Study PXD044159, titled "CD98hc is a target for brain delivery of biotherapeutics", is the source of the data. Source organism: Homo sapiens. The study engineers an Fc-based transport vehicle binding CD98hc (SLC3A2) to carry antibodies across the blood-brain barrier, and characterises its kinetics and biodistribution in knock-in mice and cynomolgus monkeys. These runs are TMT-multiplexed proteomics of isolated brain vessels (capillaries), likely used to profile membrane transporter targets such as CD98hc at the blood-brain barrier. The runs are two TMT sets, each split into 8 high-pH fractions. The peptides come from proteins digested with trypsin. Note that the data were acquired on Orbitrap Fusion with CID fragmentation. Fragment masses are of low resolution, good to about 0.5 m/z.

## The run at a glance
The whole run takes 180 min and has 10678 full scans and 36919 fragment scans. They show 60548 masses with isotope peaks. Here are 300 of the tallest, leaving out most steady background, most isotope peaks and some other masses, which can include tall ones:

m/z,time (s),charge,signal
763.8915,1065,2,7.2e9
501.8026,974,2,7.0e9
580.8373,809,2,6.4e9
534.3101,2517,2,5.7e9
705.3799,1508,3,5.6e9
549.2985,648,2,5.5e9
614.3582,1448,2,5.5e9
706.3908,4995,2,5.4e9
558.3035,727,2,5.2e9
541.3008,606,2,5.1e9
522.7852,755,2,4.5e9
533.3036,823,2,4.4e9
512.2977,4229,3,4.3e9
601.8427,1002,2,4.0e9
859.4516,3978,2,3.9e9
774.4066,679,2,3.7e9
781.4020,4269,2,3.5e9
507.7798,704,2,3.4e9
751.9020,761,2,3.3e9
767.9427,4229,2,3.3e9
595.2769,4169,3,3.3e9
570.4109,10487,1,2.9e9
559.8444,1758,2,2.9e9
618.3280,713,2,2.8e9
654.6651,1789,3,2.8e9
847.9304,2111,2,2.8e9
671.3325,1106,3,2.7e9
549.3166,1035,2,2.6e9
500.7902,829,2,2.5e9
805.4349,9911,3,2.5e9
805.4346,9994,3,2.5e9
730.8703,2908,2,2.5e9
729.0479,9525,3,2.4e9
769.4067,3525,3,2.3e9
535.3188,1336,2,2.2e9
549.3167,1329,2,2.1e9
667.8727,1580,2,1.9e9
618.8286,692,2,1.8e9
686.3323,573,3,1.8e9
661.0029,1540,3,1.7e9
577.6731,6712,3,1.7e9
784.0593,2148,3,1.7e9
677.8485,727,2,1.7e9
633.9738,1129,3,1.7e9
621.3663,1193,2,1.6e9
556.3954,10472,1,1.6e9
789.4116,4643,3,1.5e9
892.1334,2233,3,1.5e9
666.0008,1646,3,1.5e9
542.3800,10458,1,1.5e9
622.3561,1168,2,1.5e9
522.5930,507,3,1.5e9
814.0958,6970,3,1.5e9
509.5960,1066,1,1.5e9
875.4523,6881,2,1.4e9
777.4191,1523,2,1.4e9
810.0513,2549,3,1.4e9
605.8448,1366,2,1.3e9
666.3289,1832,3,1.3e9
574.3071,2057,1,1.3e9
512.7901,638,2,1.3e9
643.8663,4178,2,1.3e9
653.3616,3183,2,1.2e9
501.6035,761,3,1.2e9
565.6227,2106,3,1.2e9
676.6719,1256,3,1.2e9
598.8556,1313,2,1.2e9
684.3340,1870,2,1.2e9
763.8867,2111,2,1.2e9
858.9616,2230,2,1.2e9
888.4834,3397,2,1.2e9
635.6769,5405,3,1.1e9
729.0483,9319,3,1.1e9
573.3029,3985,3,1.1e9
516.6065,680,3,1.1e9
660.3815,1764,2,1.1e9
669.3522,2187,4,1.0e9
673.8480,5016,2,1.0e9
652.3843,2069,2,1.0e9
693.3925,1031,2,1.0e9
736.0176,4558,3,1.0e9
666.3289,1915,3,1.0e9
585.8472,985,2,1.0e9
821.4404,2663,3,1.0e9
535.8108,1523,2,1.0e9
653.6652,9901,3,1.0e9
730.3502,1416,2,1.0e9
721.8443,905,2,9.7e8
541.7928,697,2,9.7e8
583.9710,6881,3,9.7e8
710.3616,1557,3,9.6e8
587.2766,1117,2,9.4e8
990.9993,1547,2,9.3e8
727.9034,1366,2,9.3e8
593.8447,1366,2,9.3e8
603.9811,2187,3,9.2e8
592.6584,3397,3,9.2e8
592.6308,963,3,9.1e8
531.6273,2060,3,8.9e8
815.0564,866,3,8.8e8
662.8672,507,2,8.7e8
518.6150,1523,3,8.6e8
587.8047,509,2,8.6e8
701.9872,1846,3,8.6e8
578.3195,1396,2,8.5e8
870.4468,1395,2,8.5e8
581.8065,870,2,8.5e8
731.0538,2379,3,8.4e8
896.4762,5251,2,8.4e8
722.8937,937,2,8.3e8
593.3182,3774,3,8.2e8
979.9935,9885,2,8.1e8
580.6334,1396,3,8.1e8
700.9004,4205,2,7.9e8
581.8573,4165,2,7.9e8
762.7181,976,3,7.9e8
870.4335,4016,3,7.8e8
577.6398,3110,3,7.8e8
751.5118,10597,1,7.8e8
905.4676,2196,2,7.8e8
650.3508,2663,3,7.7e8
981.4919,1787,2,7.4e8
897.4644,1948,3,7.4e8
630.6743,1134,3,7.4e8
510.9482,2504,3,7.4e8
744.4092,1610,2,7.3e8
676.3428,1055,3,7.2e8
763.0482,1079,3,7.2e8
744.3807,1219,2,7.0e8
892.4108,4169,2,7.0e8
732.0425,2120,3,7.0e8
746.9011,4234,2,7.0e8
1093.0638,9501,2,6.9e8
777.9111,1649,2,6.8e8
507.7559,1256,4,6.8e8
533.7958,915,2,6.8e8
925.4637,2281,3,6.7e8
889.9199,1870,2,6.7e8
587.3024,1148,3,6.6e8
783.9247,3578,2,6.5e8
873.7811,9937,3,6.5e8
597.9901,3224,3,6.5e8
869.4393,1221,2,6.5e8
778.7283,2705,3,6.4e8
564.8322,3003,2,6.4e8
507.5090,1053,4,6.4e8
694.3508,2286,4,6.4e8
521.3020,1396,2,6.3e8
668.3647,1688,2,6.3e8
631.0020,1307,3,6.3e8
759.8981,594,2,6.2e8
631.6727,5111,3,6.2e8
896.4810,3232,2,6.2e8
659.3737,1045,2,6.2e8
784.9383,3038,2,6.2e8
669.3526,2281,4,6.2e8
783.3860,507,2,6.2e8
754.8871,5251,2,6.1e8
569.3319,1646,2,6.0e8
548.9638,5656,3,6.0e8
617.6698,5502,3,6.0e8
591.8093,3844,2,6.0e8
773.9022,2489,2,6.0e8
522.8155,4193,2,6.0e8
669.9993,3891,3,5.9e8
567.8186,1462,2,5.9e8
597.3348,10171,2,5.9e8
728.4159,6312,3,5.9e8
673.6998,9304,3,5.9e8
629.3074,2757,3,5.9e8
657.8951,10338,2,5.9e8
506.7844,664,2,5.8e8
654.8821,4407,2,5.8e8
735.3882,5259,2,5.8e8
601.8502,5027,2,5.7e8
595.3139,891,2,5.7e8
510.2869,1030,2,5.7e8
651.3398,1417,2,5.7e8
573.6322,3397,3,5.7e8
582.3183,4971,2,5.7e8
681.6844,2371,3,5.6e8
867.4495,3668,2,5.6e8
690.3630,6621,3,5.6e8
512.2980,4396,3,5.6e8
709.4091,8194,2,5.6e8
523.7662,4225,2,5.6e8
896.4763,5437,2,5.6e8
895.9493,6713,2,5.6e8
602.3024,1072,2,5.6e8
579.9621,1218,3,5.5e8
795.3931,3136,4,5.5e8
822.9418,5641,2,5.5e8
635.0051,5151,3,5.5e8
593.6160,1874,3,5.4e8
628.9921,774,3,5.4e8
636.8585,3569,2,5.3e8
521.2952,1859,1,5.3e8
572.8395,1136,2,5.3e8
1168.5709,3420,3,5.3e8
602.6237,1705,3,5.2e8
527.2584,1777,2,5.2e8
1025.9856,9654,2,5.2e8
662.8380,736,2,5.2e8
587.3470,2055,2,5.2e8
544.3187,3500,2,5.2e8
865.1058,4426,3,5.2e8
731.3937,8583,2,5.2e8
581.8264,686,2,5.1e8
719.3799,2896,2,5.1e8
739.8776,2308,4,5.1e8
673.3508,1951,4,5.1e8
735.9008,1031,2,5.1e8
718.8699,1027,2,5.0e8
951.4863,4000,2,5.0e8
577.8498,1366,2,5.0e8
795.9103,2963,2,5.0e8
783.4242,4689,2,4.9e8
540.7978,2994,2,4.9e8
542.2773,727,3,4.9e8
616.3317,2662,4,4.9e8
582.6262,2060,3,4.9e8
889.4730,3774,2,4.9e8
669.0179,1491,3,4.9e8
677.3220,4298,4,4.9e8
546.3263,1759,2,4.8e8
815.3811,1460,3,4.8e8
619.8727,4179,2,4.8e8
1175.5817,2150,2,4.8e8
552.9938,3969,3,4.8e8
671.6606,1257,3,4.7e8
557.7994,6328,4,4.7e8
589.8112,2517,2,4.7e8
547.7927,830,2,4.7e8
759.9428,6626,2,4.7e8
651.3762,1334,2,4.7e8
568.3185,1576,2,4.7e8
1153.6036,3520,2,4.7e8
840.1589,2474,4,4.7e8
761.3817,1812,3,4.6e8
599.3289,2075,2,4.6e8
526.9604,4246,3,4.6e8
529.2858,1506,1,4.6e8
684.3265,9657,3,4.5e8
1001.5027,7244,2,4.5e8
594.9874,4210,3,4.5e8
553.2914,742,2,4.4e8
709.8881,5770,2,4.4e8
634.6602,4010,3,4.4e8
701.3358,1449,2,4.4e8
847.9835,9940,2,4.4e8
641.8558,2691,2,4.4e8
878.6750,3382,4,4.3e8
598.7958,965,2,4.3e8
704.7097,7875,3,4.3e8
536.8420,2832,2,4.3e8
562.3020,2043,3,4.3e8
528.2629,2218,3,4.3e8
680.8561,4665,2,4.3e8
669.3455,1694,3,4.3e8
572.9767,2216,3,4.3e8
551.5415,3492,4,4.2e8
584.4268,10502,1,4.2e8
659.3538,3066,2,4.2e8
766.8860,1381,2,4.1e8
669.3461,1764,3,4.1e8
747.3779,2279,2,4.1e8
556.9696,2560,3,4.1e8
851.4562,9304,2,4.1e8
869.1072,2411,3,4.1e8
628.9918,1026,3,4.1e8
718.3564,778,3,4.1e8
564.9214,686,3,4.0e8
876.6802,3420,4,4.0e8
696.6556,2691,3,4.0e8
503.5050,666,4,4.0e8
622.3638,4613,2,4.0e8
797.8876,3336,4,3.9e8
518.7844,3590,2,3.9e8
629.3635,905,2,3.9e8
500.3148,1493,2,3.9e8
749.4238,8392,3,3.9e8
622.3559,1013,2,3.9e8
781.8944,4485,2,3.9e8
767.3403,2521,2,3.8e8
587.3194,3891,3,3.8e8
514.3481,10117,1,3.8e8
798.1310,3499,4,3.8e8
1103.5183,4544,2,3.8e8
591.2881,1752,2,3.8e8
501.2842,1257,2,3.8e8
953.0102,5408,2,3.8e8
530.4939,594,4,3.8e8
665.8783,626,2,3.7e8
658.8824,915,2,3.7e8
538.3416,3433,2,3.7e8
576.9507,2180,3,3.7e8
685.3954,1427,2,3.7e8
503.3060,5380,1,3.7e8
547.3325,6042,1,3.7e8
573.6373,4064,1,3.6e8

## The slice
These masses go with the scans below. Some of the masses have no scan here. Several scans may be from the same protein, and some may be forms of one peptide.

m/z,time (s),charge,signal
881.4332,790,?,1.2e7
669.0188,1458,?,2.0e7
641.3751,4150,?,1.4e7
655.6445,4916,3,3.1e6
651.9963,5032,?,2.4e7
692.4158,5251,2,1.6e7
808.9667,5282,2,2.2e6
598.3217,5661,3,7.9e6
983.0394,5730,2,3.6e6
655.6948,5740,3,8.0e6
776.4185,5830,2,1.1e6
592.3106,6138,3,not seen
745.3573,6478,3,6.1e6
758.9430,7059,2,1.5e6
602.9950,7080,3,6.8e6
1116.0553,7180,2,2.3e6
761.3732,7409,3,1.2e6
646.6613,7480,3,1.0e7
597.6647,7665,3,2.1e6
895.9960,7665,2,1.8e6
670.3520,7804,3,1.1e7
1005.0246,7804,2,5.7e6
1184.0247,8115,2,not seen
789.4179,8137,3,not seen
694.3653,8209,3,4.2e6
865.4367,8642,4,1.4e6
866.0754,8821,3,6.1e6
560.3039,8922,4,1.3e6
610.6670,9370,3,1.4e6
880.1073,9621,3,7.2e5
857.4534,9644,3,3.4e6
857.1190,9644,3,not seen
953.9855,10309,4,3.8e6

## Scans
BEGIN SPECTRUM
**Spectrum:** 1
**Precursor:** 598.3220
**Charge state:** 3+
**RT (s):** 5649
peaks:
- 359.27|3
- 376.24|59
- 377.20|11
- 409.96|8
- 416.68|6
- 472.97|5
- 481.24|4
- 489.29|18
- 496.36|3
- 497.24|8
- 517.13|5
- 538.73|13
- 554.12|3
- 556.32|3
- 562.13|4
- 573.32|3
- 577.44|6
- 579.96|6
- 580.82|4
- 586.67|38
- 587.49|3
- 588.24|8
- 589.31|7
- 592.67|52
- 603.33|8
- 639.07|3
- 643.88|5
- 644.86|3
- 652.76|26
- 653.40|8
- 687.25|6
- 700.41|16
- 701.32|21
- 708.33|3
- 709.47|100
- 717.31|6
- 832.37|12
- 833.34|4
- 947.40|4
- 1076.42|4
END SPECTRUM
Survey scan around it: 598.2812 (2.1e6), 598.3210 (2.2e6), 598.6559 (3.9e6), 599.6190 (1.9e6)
Top candidate: [TMT6plex]-DTAALMDENNLK[TMT6plex]
How sure: 99%
Alternatives: nothing close
Explained peaks:
376.24 → y1+ +K[TMT6plex]
489.29 → y2+ +L
717.31 → y4+ +NN
481.24 → y6++ +DE
517.13 → b3+ +[TMT6plex]-DTA
588.24 → b4+ +A
701.32 → b5+ +L
832.37 → b6+ +M
416.68 → b6++
947.40 → b7+ +D
1076.42 → b8+ +E
538.73 → b8++
652.76 → b10++ +NN
709.47 → b11++ +L
586.67 → b9-H2O++
700.41 → b11-H2O++ or y4-NH3+
592.67 → prec-H2O+++
377.20 → y1+ isotope
833.34 → b6+ isotope

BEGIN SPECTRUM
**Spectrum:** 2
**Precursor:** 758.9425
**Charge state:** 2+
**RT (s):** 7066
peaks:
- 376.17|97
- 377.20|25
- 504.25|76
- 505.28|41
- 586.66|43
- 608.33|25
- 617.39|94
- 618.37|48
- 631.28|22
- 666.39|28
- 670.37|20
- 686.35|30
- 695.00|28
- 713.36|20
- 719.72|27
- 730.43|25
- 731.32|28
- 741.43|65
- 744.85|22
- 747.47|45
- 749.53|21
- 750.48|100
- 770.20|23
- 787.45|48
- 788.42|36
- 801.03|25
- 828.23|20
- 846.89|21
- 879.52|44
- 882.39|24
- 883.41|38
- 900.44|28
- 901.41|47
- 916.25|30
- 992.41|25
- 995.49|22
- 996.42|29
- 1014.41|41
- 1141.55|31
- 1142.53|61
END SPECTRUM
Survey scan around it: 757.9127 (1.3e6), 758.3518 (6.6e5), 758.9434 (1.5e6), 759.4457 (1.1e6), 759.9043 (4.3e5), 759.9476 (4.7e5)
Top candidate: SVLAETEGILQK[TMT6plex]
How sure: 99%
Alternatives: nothing close
Explained peaks:
376.17 → y1+ +K[TMT6plex]
504.25 → y2+ +Q
617.39 → y3+ +L
730.43 → y4+ +I
787.45 → y5+ +G
900.44 → b9+
1141.55 → b11+ +LQ
882.39 → b9-H2O+
995.49 → b10-H2O+
377.20 → y1+ isotope
618.37 → y3+ isotope

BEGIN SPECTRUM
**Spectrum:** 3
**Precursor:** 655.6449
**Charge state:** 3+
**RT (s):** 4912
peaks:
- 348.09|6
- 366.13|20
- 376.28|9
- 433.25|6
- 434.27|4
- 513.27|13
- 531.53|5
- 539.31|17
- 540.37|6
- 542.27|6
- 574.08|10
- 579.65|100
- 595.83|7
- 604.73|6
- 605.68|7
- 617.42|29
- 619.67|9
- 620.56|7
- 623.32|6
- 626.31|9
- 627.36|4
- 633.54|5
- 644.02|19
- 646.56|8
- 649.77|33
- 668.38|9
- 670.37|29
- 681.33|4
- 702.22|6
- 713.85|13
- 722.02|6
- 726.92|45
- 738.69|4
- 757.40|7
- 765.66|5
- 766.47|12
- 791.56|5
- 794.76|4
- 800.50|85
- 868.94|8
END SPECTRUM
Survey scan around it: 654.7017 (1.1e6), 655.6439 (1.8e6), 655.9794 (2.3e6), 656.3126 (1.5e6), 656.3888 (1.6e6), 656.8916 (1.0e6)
Top candidate: DLHFLMEC[Carbamidomethyl]NHEYK[TMT6plex]
How sure: 99%
Alternatives: nothing close
Explained peaks:
376.28 → y1+ +K[TMT6plex]
539.31 → y2+ +Y
668.38 → y3+ +E
604.73 → y7++
670.37 → y8++ +M
726.92 → y9++ +L
800.50 → y10++ +F
868.94 → y11++ +H
579.65 → y11+++
617.42 → y12+++ +L
366.13 → b3+ +DLH
513.27 → b4+ +F
626.31 → b5+ +L
757.40 → b6+ +M
713.85 → b11++
348.09 → b3-H2O+
627.36 → b5+ isotope

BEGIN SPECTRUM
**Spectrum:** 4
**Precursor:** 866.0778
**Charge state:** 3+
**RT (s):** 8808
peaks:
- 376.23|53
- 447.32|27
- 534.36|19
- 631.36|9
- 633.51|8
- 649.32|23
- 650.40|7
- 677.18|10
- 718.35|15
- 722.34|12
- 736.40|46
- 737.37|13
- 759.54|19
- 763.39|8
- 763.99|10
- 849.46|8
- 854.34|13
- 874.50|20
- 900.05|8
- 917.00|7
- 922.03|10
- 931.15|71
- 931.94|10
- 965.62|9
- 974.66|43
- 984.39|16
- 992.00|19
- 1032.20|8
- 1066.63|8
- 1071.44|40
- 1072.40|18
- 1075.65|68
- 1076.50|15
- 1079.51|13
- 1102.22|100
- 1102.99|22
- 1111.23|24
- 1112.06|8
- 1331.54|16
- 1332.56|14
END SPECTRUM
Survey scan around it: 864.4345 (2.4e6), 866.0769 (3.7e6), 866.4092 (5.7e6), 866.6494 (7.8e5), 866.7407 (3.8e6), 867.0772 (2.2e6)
Top candidate: [TMT6plex]-AEYEFDSPYWDDISDSAK[TMT6plex]
How sure: 99%
Alternatives: nothing close
Explained peaks:
376.23 → y1+ +K[TMT6plex]
447.32 → y2+ +A
534.36 → y3+ +S
649.32 → y4+ +D
736.40 → y5+ +S
849.46 → y6+ +I
1079.51 → y8+ +DD
633.51 → y9++ +W
763.39 → y11++ +PY
722.34 → b4+
984.39 → b6+ +FD
1071.44 → b7+ +S
1331.54 → b9+ +PY
759.54 → b10++ +W
874.50 → b12++ +DD
931.15 → b13++ +I
974.66 → b14++ +S
1032.20 → b15++ +D
1075.65 → b16++ +S
1111.23 → b17++ +A
631.36 → y4-H2O+
718.35 → y5-H2O+
922.03 → b13-H2O++
965.62 → b14-H2O++
1066.63 → b16-H2O++
1102.22 → b17-H2O++
650.40 → y4+ isotope
737.37 → y5+ isotope
1072.40 → b7+ isotope
1332.56 → b9+ isotope

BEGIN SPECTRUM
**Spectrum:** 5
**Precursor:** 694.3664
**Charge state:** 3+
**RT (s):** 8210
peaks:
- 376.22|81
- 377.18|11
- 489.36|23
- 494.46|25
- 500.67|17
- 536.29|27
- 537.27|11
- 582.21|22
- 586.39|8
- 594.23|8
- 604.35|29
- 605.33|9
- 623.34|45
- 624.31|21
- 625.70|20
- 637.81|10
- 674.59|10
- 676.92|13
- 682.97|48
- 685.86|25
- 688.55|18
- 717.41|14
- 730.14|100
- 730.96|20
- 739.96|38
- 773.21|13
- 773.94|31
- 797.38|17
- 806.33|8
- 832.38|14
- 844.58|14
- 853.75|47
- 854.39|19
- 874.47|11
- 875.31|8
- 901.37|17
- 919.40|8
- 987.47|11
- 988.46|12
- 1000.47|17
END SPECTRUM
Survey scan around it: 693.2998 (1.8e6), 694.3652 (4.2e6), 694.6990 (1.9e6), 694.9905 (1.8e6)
Top candidate: [TMT6plex]-EDVSTLIGDDLASC[Carbamidomethyl]K[TMT6plex]
How sure: 90%
Alternatives: nothing close
Explained peaks:
376.22 → y1+ +K[TMT6plex]
536.29 → y2+ +C[Carbamidomethyl]
623.34 → y3+ +S
604.35 → y9++
874.47 → b6+
987.47 → b7+ +I
494.46 → b7++
637.81 → b10++ +GDD
730.14 → b12++ +LA
853.75 → b14++ +SC[Carbamidomethyl]
844.58 → b14-H2O++
688.55 → prec-H2O+++
377.18 → y1+ isotope
537.27 → y2+ isotope
624.31 → y3+ isotope

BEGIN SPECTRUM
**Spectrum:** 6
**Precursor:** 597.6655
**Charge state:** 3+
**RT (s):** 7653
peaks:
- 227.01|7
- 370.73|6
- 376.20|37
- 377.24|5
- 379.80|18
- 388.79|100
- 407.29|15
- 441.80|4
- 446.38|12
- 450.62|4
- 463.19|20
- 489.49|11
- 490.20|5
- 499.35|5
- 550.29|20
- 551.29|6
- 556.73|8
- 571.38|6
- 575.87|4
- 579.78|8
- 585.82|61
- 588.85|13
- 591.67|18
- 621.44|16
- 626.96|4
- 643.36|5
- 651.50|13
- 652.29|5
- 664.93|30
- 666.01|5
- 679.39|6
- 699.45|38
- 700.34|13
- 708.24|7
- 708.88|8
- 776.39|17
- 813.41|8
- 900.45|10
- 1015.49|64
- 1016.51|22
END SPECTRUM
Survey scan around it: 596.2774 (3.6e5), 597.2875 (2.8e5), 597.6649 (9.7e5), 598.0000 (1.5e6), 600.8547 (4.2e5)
Top candidate: [TMT6plex]-LLDELSDPESSK[TMT6plex]
How sure: 99%
Alternatives: nothing close
Explained peaks:
376.20 → y1+ +K[TMT6plex]
463.19 → y2+ +S
550.29 → y3+ +S
679.39 → y4+ +E
776.39 → y5+ +P
388.79 → y5++
446.38 → y6++ +D
489.49 → y7++ +S
571.38 → b3+ +[TMT6plex]-LLD
813.41 → b5+ +EL
407.29 → b5++
900.45 → b6+ +S
450.62 → b6++
1015.49 → b7+ +D
556.73 → b8++ +P
621.44 → b9++ +E
664.93 → b10++ +S
708.24 → b11++ +S
441.80 → b6-H2O++
499.35 → b7-H2O++
699.45 → b11-H2O++
591.67 → prec-H2O+++
377.24 → y1+ isotope
551.29 → y3+ isotope
1016.51 → b7+ isotope

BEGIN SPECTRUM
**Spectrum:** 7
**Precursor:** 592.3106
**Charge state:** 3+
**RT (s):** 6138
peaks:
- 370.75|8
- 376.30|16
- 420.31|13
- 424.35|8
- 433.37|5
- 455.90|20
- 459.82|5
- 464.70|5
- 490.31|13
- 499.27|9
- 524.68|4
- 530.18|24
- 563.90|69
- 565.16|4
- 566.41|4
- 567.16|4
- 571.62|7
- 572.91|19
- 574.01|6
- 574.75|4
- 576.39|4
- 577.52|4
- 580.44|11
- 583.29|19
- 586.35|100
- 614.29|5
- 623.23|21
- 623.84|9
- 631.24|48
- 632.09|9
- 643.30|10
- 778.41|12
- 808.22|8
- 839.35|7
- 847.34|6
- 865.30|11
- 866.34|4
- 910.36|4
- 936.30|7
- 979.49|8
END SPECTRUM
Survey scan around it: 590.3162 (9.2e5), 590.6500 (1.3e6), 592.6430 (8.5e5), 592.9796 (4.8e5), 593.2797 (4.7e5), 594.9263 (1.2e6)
Top candidate: [TMT6plex]-QGDLPVASFTPEER
How sure: 99%
Alternatives: nothing close
Explained peaks:
631.24 → y5+
778.41 → y6+ +F
865.30 → y7+ +S
433.37 → y7++
936.30 → y8+ +A
643.30 → b4+
370.75 → b5++ +P
839.35 → b6+ +V
420.31 → b6++
910.36 → b7+ +A
455.90 → b7++
499.27 → b8++ +S
572.91 → b9++ +F
847.34 → y7-H2O+
979.49 → b8-H2O+
490.31 → b8-H2O++
563.90 → b9-H2O++
530.18 → y4+ or b3+
623.23 → y11++ or b10++
586.35 → prec-H2O+++
632.09 → y5+ isotope
866.34 → y7+ isotope

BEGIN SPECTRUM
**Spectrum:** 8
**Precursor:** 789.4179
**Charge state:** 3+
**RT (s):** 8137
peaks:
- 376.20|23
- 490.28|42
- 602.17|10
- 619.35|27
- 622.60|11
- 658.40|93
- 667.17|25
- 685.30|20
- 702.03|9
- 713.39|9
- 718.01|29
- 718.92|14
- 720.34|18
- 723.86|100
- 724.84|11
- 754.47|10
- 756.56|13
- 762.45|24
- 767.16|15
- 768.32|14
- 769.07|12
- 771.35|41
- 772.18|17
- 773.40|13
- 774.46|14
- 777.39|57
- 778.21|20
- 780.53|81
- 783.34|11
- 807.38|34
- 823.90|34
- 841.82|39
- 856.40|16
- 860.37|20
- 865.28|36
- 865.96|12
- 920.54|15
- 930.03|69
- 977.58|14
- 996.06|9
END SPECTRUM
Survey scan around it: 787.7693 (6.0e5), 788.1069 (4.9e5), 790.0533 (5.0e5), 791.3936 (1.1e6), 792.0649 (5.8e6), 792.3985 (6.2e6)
Top candidate: [TMT6plex]-DIQAVM[Oxidation]EETAILSTENK[TMT6plex]
How sure: 90%
Alternatives: nothing close
Explained peaks:
376.20 → y1+ +K[TMT6plex]
490.28 → y2+ +N
619.35 → y3+ +E
720.34 → y4+ +T
807.38 → y5+ +S
920.54 → y6+ +L
723.86 → b11++
780.53 → b12++ +L
823.90 → b13++ +S
996.06 → b16++ +TEN
658.40 → b10-H2O++
771.35 → b12-H2O++
930.03 → b15-H2O++
783.34 → prec-H2O+++

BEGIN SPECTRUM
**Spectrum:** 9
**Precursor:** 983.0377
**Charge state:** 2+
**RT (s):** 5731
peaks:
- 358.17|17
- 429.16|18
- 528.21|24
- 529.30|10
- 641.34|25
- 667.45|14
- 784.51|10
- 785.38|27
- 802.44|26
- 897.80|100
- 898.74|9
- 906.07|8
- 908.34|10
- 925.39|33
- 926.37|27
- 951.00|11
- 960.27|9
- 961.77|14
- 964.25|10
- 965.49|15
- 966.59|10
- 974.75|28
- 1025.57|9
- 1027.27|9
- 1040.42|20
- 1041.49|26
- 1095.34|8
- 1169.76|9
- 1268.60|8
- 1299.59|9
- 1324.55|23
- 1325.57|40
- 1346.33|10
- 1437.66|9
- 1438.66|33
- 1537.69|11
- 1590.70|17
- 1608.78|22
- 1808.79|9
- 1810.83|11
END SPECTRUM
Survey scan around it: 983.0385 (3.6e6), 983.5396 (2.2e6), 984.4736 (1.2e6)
Top candidate: [TMT6plex]-QAVIGNLDEEQYK[TMT6plex]
How sure: 99%
Alternatives: nothing close
Explained peaks:
667.45 → y3+ +QYK[TMT6plex]
925.39 → y5+ +EE
1040.42 → y6+ +D
1324.55 → y9+ +GNL
1437.66 → y10+ +I
358.17 → b1+ +[TMT6plex]-Q
429.16 → b2+ +A
528.21 → b3+ +V
641.34 → b4+ +I
908.34 → y5-NH3+
1590.70 → y12-NH3+
974.75 → prec-NH3++
529.30 → b3+ isotope

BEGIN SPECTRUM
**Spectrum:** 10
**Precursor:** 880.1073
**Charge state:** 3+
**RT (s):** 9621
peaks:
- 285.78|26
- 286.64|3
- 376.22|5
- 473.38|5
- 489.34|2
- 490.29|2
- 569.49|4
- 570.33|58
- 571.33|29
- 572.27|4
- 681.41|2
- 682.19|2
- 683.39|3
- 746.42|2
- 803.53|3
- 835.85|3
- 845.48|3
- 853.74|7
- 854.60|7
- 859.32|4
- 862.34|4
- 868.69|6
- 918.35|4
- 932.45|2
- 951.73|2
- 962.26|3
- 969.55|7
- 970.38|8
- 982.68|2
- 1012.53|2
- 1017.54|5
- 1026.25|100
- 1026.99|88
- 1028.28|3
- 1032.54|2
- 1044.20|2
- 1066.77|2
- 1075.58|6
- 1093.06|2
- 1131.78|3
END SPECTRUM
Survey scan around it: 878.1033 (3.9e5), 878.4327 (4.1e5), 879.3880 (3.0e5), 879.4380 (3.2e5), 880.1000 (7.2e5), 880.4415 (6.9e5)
Top candidate: unknown

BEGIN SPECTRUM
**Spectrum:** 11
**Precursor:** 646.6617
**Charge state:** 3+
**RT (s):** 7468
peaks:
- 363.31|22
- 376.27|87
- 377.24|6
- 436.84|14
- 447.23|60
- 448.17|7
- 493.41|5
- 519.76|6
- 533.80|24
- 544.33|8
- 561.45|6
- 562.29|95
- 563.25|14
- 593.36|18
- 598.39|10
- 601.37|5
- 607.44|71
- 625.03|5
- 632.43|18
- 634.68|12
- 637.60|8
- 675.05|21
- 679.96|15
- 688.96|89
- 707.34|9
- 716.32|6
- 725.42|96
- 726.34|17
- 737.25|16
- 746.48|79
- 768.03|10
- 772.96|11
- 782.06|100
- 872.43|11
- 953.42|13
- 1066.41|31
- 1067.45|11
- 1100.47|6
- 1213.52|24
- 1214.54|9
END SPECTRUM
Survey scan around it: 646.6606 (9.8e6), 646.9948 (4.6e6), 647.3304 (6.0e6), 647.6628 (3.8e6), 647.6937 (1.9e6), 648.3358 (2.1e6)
Top candidate: EHVEEISELFYDAK[TMT6plex]
How sure: 99%
Alternatives: nothing close
Explained peaks:
376.27 → y1+ +K[TMT6plex]
447.23 → y2+ +A
562.29 → y3+ +D
725.42 → y4+ +Y
363.31 → y4++
872.43 → y5+ +F
436.84 → y5++
493.41 → y6++ +L
601.37 → y8++ +SE
953.42 → b8+
1066.41 → b9+ +L
533.80 → b9++
1213.52 → b10+ +F
607.44 → b10++
688.96 → b11++ +Y
746.48 → b12++ +D
782.06 → b13++ +A
544.33 → y3-H2O+
707.34 → y4-H2O+
598.39 → b10-H2O++
679.96 → b11-H2O++
772.96 → b13-H2O++
737.25 → b6+ or b12-H2O++
377.24 → y1+ isotope
448.17 → y2+ isotope
563.25 → y3+ isotope
726.34 → y4+ isotope
1067.45 → b9+ isotope
1214.54 → b10+ isotope

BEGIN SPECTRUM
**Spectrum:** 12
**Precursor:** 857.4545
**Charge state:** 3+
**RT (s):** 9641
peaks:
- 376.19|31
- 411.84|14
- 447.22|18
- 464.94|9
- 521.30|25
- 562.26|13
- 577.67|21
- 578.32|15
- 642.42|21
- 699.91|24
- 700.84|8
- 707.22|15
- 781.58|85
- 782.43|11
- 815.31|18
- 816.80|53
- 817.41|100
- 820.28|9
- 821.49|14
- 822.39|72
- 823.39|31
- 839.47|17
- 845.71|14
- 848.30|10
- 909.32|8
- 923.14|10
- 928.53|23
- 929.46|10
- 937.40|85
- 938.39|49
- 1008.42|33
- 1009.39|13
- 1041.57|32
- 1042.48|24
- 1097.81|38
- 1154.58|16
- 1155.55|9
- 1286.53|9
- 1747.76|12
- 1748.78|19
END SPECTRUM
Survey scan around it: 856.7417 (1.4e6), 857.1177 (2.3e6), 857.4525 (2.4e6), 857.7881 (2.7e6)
Top candidate: [TMT6plex]-QQETVIILEDYADPYDAK[TMT6plex] via the M+1 peak
How sure: 99%
Alternatives: nothing close
Explained peaks:
376.19 → y1+ +K[TMT6plex]
447.22 → y2+ +A
562.26 → y3+ +D
822.39 → y5+ +PY
411.84 → y5++
937.40 → y6+ +D
1008.42 → y7+ +A
1286.53 → y9+ +DY
821.49 → y12++ +ILE
815.31 → b5+
928.53 → b6+ +I
464.94 → b6++
1041.57 → b7+ +I
521.30 → b7++
1154.58 → b8+ +L
642.42 → b9++ +E
781.58 → b11++ +DY
817.41 → b12++ +A
1747.76 → b13+ +D
923.14 → b14++ +P
1097.81 → b17++ +YDA
699.91 → b10++ or y10-NH3++
823.39 → y5+ isotope
929.46 → b6+ isotope
938.39 → y6+ isotope
1009.39 → y7+ isotope
1155.55 → b8+ isotope

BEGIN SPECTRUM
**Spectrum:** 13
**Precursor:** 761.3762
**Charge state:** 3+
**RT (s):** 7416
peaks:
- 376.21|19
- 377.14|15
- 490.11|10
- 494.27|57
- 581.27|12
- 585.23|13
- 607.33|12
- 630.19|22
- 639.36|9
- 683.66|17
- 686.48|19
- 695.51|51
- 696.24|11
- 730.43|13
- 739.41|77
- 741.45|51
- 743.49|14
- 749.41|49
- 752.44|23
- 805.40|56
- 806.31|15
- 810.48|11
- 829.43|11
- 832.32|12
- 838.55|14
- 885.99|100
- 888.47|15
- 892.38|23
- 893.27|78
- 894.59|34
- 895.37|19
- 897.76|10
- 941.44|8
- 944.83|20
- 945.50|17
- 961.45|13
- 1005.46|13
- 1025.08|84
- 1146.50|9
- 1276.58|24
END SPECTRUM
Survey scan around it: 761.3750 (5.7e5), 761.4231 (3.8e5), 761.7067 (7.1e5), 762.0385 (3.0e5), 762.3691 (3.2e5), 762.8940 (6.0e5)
Top candidate: [TMT6plex]-DC[Carbamidomethyl]C[Carbamidomethyl]VEPGTELSPTLPHQL
How sure: 90%
Alternatives: nothing close
Explained peaks:
494.27 → y4+
607.33 → y5+ +L
805.40 → y7+ +PT
892.38 → y8+ +S
1005.46 → y9+ +L
695.51 → y13++
893.27 → b5+
639.36 → b9++
696.24 → b10++ +L
739.41 → b11++ +S
838.55 → b13++ +PT
894.59 → b14++ +L
630.19 → b9-H2O++
730.43 → b11-H2O++
829.43 → b13-H2O++
885.99 → b14-H2O++
806.31 → y7+ isotope

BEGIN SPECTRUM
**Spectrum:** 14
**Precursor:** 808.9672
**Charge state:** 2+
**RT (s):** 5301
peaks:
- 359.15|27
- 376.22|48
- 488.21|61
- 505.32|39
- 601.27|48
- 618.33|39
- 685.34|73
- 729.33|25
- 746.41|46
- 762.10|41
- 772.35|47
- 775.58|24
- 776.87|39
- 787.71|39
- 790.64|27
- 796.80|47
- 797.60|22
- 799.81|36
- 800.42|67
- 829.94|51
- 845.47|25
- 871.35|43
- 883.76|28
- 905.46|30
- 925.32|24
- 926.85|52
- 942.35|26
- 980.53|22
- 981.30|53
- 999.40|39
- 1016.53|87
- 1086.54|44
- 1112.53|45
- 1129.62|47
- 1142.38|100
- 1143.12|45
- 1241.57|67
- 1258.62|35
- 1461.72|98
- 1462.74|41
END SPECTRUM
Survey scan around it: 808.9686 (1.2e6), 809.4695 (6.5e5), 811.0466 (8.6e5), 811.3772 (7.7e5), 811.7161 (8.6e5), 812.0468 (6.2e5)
Top candidate: [TMT6plex]-EEIGNVQLEK[TMT6plex]
How sure: 99%
Alternatives: nothing close
Explained peaks:
376.22 → y1+ +K[TMT6plex]
505.32 → y2+ +E
618.33 → y3+ +L
746.41 → y4+ +Q
845.47 → y5+ +V
1016.53 → y7+ +GN
1129.62 → y8+ +I
1258.62 → y9+ +E
359.15 → b1+ +[TMT6plex]-E
488.21 → b2+ +E
601.27 → b3+ +I
772.35 → b5+ +GN
871.35 → b6+ +V
999.40 → b7+ +Q
1112.53 → b8+ +L
1241.57 → b9+ +E
729.33 → y4-NH3+
799.81 → prec-H2O++

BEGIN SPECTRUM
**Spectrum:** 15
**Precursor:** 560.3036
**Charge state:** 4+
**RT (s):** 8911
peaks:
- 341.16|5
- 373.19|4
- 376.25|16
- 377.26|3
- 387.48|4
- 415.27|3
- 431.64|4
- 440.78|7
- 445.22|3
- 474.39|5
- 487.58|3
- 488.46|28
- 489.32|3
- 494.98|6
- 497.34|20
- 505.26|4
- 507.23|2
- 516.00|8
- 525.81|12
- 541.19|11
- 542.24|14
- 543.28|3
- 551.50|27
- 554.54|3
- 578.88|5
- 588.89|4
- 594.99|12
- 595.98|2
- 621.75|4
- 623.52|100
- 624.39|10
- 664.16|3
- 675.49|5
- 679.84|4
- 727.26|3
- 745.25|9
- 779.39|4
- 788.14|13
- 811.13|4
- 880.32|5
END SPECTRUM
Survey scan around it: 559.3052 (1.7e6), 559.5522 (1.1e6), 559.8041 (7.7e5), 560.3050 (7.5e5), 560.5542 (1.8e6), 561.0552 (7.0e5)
Top candidate: HGENIIDTLGAEVDRLEK[TMT6plex]
How sure: 99%
Alternatives: nothing close
Explained peaks:
376.25 → y1+ +K[TMT6plex]
505.26 → y2+ +E
445.22 → y5++ +DRL
623.52 → y9++
679.84 → y10++ +L
788.14 → y12++ +DT
779.39 → b7+
880.32 → b8+ +T
497.34 → b9++ +L
675.49 → b13++
541.19 → b15+++ +DR
488.46 → b9-H2O++
525.81 → b10++ or y12+++
594.99 → y8++ or y14-H2O+++
377.26 → y1+ isotope

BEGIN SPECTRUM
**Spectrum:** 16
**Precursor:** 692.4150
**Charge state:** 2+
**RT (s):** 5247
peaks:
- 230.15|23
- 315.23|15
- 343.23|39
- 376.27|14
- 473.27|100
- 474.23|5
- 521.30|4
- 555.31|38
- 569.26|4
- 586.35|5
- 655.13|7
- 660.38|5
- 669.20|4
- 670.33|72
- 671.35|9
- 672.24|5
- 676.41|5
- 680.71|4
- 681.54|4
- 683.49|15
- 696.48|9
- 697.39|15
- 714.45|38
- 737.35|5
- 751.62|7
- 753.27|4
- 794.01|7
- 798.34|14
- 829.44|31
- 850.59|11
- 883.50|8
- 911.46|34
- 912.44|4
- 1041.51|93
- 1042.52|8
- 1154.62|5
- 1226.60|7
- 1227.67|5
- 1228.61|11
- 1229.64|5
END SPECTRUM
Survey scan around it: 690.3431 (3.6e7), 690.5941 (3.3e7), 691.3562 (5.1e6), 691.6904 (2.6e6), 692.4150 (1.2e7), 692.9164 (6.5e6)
Top candidate: [TMT6plex]-LPDDQIPK[TMT6plex]
How sure: 99%
Alternatives: nothing close
Explained peaks:
376.27 → y1+ +K[TMT6plex]
473.27 → y2+ +P
586.35 → y3+ +I
714.45 → y4+ +Q
829.44 → y5+ +D
1041.51 → y7+ +PD
521.30 → y7++
343.23 → b1+ +[TMT6plex]-L
555.31 → b3+ +PD
670.33 → b4+ +D
798.34 → b5+ +Q
911.46 → b6+ +I
569.26 → y3-NH3+
696.48 → y4-H2O+
697.39 → y4-NH3+
315.23 → a1+
883.50 → a6+
683.49 → prec-H2O++
474.23 → y2+ isotope
671.35 → b4+ isotope
912.44 → b6+ isotope
1042.52 → y7+ isotope

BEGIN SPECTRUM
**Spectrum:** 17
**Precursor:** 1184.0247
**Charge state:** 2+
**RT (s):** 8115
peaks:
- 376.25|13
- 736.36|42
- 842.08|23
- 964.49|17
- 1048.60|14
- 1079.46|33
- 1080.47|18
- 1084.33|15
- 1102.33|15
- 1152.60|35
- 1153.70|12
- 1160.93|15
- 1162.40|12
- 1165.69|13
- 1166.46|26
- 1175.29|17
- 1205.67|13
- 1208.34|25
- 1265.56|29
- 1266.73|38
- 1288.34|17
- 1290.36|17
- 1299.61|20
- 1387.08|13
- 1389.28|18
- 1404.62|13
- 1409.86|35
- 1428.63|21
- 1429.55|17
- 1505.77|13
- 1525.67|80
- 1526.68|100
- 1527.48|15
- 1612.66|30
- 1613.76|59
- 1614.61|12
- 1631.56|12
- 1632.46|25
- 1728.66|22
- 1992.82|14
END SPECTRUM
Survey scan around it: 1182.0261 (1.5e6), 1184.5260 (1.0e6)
Relative to scan 4, the neutral mass is about 229.18 Da lighter. The peaks in common include that scan's y1+, y5+ and y8+. Moved by the same mass: that scan's b7+ to 842.08, b9+ to 1102.33.
Top candidate: AEYEFDSPYWDDISDSAK[TMT6plex]
How sure: 99%
Alternatives: nothing close
Explained peaks:
376.25 → y1+ +K[TMT6plex]
736.36 → y5+
964.49 → y7+ +DI
1079.46 → y8+ +D
1265.56 → y9+ +W
1428.63 → y10+ +Y
1525.67 → y11+ +P
1612.66 → y12+ +S
842.08 → b7+
1102.33 → b9+ +PY
1288.34 → b10+ +W
1631.56 → b13+ +DDI
1084.33 → b9-H2O+
1175.29 → prec-H2O++
1080.47 → y8+ isotope
1429.55 → y10+ isotope

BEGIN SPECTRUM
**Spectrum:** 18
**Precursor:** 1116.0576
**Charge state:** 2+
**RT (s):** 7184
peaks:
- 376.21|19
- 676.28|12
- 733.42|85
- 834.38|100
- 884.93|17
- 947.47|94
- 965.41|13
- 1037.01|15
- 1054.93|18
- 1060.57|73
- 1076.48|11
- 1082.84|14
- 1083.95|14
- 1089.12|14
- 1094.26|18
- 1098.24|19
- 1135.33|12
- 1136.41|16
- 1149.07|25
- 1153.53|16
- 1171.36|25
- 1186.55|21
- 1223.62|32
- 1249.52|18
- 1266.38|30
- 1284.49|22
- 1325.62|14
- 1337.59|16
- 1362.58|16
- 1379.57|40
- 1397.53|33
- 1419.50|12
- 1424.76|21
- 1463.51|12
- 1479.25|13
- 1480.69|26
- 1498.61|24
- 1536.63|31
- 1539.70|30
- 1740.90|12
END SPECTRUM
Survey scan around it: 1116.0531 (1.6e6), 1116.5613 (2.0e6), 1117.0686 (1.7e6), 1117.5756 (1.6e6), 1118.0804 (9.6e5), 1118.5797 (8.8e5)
Top candidate: TVDFTQDSNYLLTGGQDK[TMT6plex]
How sure: 99%
Alternatives: nothing close
Explained peaks:
376.21 → y1+ +K[TMT6plex]
676.28 → y4+ +GQD
733.42 → y5+ +G
834.38 → y6+ +T
947.47 → y7+ +L
1060.57 → y8+ +L
1223.62 → y9+ +Y
1337.59 → y10+ +N
1424.76 → y11+ +S
1539.70 → y12+ +D
884.93 → y14++ +TQ
1171.36 → b10+
1284.49 → b11+ +L
1397.53 → b12+ +L
1498.61 → b13+ +T
1153.53 → b10-H2O+
1379.57 → b12-H2O+
1480.69 → b13-H2O+

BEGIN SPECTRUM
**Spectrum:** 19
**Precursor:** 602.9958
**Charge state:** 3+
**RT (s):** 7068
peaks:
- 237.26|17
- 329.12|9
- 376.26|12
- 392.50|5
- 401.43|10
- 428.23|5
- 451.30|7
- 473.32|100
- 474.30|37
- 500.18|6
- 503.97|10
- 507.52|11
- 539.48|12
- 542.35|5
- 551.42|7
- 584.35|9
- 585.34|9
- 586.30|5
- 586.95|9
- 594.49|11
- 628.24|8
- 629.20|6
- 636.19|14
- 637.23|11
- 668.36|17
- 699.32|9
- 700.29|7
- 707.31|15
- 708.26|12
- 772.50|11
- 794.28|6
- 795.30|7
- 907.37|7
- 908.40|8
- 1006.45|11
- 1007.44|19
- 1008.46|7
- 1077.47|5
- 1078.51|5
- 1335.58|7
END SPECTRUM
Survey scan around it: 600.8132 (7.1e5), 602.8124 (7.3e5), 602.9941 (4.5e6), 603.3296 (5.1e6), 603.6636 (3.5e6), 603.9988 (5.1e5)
Top candidate: TYEEIASLVAEQPK[TMT6plex]
How sure: 99%
Alternatives: nothing close
Explained peaks:
376.26 → y1+ +K[TMT6plex]
473.32 → y2+ +P
237.26 → y2++
401.43 → y5++ +AEQ
507.52 → y7++ +LV
636.19 → b5+
707.31 → b6+ +A
794.28 → b7+ +S
907.37 → b8+ +L
1006.45 → b9+ +V
503.97 → b9++
1077.47 → b10+ +A
539.48 → b10++
584.35 → y3-NH3+
474.30 → y2+ isotope

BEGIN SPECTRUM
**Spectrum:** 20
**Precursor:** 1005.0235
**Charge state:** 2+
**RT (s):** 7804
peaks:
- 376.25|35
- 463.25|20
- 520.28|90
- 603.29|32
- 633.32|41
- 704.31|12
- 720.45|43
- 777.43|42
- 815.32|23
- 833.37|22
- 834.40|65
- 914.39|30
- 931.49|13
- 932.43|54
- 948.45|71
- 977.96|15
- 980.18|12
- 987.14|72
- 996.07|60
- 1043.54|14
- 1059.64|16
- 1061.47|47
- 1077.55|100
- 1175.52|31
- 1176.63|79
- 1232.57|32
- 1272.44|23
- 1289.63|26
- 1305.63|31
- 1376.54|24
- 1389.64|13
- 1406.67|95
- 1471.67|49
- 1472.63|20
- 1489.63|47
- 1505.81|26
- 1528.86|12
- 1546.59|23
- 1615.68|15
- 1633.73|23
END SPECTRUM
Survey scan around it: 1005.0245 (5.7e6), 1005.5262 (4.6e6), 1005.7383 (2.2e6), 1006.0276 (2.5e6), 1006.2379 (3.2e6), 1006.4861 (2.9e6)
Top candidate: GADFLVTEVENGGSLGSK[TMT6plex]
How sure: 99%
Alternatives: nothing close
Explained peaks:
376.25 → y1+ +K[TMT6plex]
463.25 → y2+ +S
520.28 → y3+ +G
633.32 → y4+ +L
720.45 → y5+ +S
777.43 → y6+ +G
834.40 → y7+ +G
948.45 → y8+ +N
1077.55 → y9+ +E
1176.63 → y10+ +V
1305.63 → y11+ +E
1406.67 → y12+ +T
1505.81 → y13+ +V
603.29 → b6+
704.31 → b7+ +T
833.37 → b8+ +E
932.43 → b9+ +V
1061.47 → b10+ +E
1175.52 → b11+ +N
1232.57 → b12+ +G
1289.63 → b13+ +G
1376.54 → b14+ +S
1489.63 → b15+ +L
1546.59 → b16+ +G
1633.73 → b17+ +S
931.49 → y8-NH3+
1389.64 → y12-NH3+
815.32 → b8-H2O+
914.39 → b9-H2O+
1043.54 → b10-H2O+
1272.44 → b13-NH3+
1471.67 → b15-H2O+
1615.68 → b17-H2O+
996.07 → prec-H2O++

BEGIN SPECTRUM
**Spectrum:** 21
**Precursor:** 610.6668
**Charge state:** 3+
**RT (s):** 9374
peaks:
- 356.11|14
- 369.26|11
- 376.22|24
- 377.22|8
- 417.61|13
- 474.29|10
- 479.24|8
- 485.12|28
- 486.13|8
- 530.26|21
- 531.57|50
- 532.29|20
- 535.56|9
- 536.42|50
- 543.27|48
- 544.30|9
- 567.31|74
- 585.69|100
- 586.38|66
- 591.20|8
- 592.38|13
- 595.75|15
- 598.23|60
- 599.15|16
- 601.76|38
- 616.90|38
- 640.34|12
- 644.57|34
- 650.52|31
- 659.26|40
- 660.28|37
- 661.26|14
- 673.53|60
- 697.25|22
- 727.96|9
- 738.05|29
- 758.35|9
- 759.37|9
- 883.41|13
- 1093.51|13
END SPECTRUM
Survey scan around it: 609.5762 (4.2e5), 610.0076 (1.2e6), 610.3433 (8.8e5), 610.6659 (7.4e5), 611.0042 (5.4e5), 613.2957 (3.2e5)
Top candidate: [TMT6plex]-AIEPPPLDAVIEAEH
How sure: 99%
Alternatives: nothing close
Explained peaks:
356.11 → y3+ +AEH
485.12 → y4+ +E
598.23 → y5+ +I
697.25 → y6+ +V
883.41 → y8+ +DA
1093.51 → y10+ +PL
595.75 → y11++ +P
644.57 → y12++ +P
543.27 → b3+ +[TMT6plex]-AIE
640.34 → b4+ +P
369.26 → b5++ +P
474.29 → b7++ +PL
531.57 → b8++ +D
567.31 → b9++ +A
616.90 → b10++ +V
673.53 → b11++ +I
738.05 → b12++ +E
486.13 → y4+ isotope
544.30 → b3+ isotope
599.15 → y5+ isotope

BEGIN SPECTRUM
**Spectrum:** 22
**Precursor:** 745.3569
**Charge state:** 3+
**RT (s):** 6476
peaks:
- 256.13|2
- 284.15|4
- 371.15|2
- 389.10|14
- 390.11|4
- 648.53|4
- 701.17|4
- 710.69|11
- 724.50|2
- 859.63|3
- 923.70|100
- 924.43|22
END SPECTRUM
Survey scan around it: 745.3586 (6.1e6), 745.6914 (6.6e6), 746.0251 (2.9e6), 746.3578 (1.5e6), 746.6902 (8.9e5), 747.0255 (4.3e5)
Top candidate: [TMT6plex]-ASYDVSDSGQLEHVQPWS
How sure: 60%
Alternatives: something unlisted [40%]
Explained peaks:
389.10 → y3+ +PWS
859.63 → b14++
923.70 → b15++ +Q
390.11 → y3+ isotope

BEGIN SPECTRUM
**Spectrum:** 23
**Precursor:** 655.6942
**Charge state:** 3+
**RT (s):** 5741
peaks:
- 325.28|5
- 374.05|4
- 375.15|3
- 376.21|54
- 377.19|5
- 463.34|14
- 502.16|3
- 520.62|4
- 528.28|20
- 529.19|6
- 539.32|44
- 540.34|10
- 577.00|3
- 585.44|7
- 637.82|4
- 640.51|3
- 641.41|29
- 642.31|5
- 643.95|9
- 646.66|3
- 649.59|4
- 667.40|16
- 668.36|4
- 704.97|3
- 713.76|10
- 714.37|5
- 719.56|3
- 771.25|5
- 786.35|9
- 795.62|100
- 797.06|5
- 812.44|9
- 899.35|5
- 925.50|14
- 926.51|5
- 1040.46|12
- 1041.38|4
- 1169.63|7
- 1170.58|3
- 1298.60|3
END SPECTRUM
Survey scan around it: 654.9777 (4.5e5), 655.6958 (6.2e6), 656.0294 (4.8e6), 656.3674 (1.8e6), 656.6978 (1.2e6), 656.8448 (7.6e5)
The same neutral mass as scan 9, in a different charge state and at about the same time. Recurring here: scan 9's b3+, b4+, y3+ and y6+.
Top candidate: [TMT6plex]-QAVIGNLDEEQYK[TMT6plex]
How sure: 99%
Alternatives: nothing close
Explained peaks:
376.21 → y1+ +K[TMT6plex]
539.32 → y2+ +Y
667.40 → y3+ +Q
1040.46 → y6+ +DEE
719.56 → y10++
528.28 → b3+ +[TMT6plex]-QAV
641.41 → b4+ +I
812.44 → b6+ +GN
1169.63 → b9+ +LDE
585.44 → b9++
1298.60 → b10+ +E
713.76 → b11++ +Q
795.62 → b12++ +Y
704.97 → b11-H2O++
786.35 → b12-H2O++
463.34 → b7++ or y5++
925.50 → b7+ or y5+
377.19 → y1+ isotope
529.19 → b3+ isotope
540.34 → y2+ isotope
642.31 → b4+ isotope
668.36 → y3+ isotope
1041.38 → y6+ isotope
1170.58 → b9+ isotope

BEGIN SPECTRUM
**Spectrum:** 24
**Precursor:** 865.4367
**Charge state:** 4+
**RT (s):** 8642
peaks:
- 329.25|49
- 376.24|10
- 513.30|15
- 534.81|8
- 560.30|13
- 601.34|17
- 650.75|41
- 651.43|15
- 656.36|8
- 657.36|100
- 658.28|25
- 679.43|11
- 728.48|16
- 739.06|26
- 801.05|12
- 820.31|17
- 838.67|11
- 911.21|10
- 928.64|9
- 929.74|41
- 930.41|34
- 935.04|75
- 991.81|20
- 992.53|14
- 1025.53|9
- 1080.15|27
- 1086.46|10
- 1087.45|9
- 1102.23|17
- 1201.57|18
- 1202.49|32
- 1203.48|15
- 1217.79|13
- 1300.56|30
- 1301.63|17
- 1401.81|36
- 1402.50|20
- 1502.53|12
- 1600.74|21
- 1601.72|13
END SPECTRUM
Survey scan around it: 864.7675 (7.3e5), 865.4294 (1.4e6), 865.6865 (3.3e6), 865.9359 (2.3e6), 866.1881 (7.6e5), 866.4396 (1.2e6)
Top candidate: [TMT6plex]-LIDLEDSADVGDQPGEVGYSGSPAEAPPSK[TMT6plex]
How sure: 90%
Alternatives: nothing close
Explained peaks:
376.24 → y1+ +K[TMT6plex]
560.30 → y3+ +PS
657.36 → y4+ +P
329.25 → y4++
728.48 → y5+ +A
1025.53 → y8+ +PAE
513.30 → y8++
739.06 → y13++
929.74 → y17++
1080.15 → y20++ +GDQ
1502.53 → y28++
1086.46 → b8+
1201.57 → b9+ +D
601.34 → b9++
1300.56 → b10+ +V
650.75 → b10++
679.43 → b11++ +G
1600.74 → b13+ +DQ
801.05 → b13++
991.81 → b17++
1102.23 → b19++ +GY
1217.79 → b22++ +SGS
1401.81 → b26++
534.81 → b8-H2O++
928.64 → y7+ or b6+
658.28 → y4+ isotope
1601.72 → b13+ isotope

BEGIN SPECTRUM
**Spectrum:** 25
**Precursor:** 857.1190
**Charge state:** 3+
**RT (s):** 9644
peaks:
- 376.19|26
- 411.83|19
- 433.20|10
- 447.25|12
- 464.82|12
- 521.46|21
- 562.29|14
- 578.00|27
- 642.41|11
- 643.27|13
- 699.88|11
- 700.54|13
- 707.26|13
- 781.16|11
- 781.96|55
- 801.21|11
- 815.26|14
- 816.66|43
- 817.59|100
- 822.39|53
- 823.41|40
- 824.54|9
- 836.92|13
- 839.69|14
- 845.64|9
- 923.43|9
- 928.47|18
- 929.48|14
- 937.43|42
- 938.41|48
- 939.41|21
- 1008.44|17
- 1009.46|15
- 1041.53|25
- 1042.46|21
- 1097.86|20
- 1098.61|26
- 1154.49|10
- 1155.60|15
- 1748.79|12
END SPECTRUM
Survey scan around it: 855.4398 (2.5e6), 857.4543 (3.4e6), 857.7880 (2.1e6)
Top candidate: [TMT6plex]-QQETVIILEDYADPYDAK[TMT6plex]
How sure: 99%
Alternatives: nothing close
Explained peaks:
376.19 → y1+ +K[TMT6plex]
447.25 → y2+ +A
562.29 → y3+ +D
822.39 → y5+ +PY
411.83 → y5++
937.43 → y6+ +D
1008.44 → y7+ +A
815.26 → b5+
928.47 → b6+ +I
464.82 → b6++
1041.53 → b7+ +I
521.46 → b7++
578.00 → b8++ +L
642.41 → b9++ +E
781.16 → b11++ +DY
816.66 → b12++ +A
923.43 → b14++ +DP
707.26 → y4-H2O+
1154.49 → y8-NH3+ or b8+

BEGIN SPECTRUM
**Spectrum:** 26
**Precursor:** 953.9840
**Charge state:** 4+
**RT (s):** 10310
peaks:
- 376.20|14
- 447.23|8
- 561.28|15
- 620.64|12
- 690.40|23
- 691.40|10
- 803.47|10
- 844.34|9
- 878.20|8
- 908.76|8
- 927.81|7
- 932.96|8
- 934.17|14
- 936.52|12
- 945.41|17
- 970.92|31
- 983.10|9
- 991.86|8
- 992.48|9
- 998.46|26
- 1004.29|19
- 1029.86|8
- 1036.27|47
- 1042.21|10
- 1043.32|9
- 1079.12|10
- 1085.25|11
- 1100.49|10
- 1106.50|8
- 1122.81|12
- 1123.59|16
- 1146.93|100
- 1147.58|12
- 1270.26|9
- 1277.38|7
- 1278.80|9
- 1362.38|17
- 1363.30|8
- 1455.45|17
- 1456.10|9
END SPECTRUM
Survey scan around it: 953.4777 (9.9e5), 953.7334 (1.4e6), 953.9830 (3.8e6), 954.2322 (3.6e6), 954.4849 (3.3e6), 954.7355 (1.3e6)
Top candidate: [TMT6plex]-EEQEVQATLESEEVDLNAGLHGNWTLENAK[TMT6plex] via the M+1 peak
How sure: 45%
Alternatives: [TMT6plex]-EEQEVQATLESEEVDLNAGLHGN[Deamidated]WTLENAK[TMT6plex] [25%]; [TMT6plex]-EEQEVQATLESEEVDLN[Deamidated]AGLHGNWTLENAK[TMT6plex] [20%]; something unlisted [10%]
Explained peaks for the first candidate:
376.20 → y1+ +K[TMT6plex]
447.23 → y2+ +A
561.28 → y3+ +N
690.40 → y4+ +E
803.47 → y5+ +L
934.17 → y15++
991.86 → y16++ +D
844.34 → b5+
1029.86 → b16++
1122.81 → b18++ +NA
691.40 → y4+ isotope

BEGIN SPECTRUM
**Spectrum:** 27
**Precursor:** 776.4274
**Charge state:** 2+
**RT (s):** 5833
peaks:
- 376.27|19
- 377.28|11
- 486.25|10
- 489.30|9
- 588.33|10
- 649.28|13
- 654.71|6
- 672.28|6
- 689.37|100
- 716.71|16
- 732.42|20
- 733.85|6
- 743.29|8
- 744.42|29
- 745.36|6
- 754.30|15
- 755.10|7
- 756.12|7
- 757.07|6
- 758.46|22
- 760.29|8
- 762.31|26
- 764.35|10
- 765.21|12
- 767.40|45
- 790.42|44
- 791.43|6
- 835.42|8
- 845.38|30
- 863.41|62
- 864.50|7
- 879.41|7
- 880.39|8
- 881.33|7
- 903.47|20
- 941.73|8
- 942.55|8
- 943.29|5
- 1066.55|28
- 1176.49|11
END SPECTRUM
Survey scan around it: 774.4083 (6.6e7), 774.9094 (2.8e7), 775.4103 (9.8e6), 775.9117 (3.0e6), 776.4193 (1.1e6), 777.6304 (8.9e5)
Top candidate: DTVAVYLTPESK[TMT6plex]
How sure: 90%
Alternatives: nothing close
Explained peaks:
376.27 → y1+ +K[TMT6plex]
689.37 → y4+ +PES
790.42 → y5+ +T
903.47 → y6+ +L
1066.55 → y7+ +Y
486.25 → b5+
649.28 → b6+ +Y
762.31 → b7+ +L
863.41 → b8+ +T
1176.49 → b11+ +PES
672.28 → y4-NH3+
744.42 → b7-H2O+
845.38 → b8-H2O+
835.42 → a8+
767.40 → prec-H2O++
791.43 → y5+ isotope
864.50 → b8+ isotope

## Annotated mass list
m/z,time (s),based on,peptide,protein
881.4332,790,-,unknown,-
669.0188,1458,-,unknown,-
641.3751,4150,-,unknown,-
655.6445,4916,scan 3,DLHFLMEC[Carbamidomethyl]NHEYK[TMT6plex],SNX9
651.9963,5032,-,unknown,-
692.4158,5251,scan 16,[TMT6plex]-LPDDQIPK[TMT6plex],PFKP
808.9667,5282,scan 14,[TMT6plex]-EEIGNVQLEK[TMT6plex],KTN1
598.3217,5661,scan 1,[TMT6plex]-DTAALMDENNLK[TMT6plex],NOSTRIN
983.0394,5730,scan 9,[TMT6plex]-QAVIGNLDEEQYK[TMT6plex],KIAA0513
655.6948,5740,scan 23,[TMT6plex]-QAVIGNLDEEQYK[TMT6plex],KIAA0513
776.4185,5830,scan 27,DTVAVYLTPESK[TMT6plex],EXOC2
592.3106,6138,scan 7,[TMT6plex]-QGDLPVASFTPEER,EPM2AIP1
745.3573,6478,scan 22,[TMT6plex]-ASYDVSDSGQLEHVQPWS (uncertain),"PFKP, if the peptide is right"
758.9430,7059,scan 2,SVLAETEGILQK[TMT6plex],KTN1
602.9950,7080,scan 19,TYEEIASLVAEQPK[TMT6plex],SNX9
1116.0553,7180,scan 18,TVDFTQDSNYLLTGGQDK[TMT6plex],STRAP
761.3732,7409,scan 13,[TMT6plex]-DC[Carbamidomethyl]C[Carbamidomethyl]VEPGTELSPTLPHQL,CAMK1
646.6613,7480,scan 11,EHVEEISELFYDAK[TMT6plex],RUVBL1
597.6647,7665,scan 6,[TMT6plex]-LLDELSDPESSK[TMT6plex],DMXL2
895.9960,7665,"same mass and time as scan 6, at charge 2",[TMT6plex]-LLDELSDPESSK[TMT6plex],DMXL2
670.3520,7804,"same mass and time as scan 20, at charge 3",GADFLVTEVENGGSLGSK[TMT6plex],PKM
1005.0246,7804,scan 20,GADFLVTEVENGGSLGSK[TMT6plex],PKM
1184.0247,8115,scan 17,AEYEFDSPYWDDISDSAK[TMT6plex],CAMK1 (or a close relative)
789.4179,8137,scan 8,[TMT6plex]-DIQAVM[Oxidation]EETAILSTENK[TMT6plex],NOSTRIN
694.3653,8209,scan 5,[TMT6plex]-EDVSTLIGDDLASC[Carbamidomethyl]K[TMT6plex],THUMPD3
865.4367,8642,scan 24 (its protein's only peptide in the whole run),[TMT6plex]-LIDLEDSADVGDQPGEVGYSGSPAEAPPSK[TMT6plex],REPS1 (rests on one peptide)
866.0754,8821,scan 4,[TMT6plex]-AEYEFDSPYWDDISDSAK[TMT6plex],CAMK1 (or a close relative)
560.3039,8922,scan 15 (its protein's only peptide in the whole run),HGENIIDTLGAEVDRLEK[TMT6plex],SLC30A9 (rests on one peptide)
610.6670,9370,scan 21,[TMT6plex]-AIEPPPLDAVIEAEH,DHX9
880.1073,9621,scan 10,unknown,-
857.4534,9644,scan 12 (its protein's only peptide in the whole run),[TMT6plex]-QQETVIILEDYADPYDAK[TMT6plex] via the M+1 peak,SHE (rests on one peptide)
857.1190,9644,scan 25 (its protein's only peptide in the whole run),[TMT6plex]-QQETVIILEDYADPYDAK[TMT6plex],SHE (rests on one peptide)
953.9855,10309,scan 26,[TMT6plex]-EEQEVQATLESEEVDLNAGLHGNWTLENAK[TMT6plex] via the M+1 peak (modification uncertain),DHX9

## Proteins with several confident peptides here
- Scans 1 and 8: 2 peptides of Nostrin (NOSTRIN, Q8IVI9). These scans cover residues 260-276 and 344-355 of its 506 residues.
- Scans 2 and 14: 2 peptides of Kinectin (KTN1, Q86UP2). These scans cover residues 843-852 and 1141-1152 of its 1357 residues.
- Scans 3 and 19: 2 peptides of Sorting nexin-9 (SNX9, Q9Y5X1). These scans cover residues 470-483 and 485-497 of its 595 residues.
- Scans 4, 13 and 17: 2 peptides of Calcium/calmodulin-dependent protein kinase type 1 (CAMK1, Q14012). These scans cover residues 233-250 and 353-370 of its 370 residues. 1 of the peptides could also come from a close relative.
- Scans 21 and 26: 2 peptides of ATP-dependent RNA helicase A (DHX9, Q08211). These scans cover residues 153-182 and 820-834 of its 1270 residues.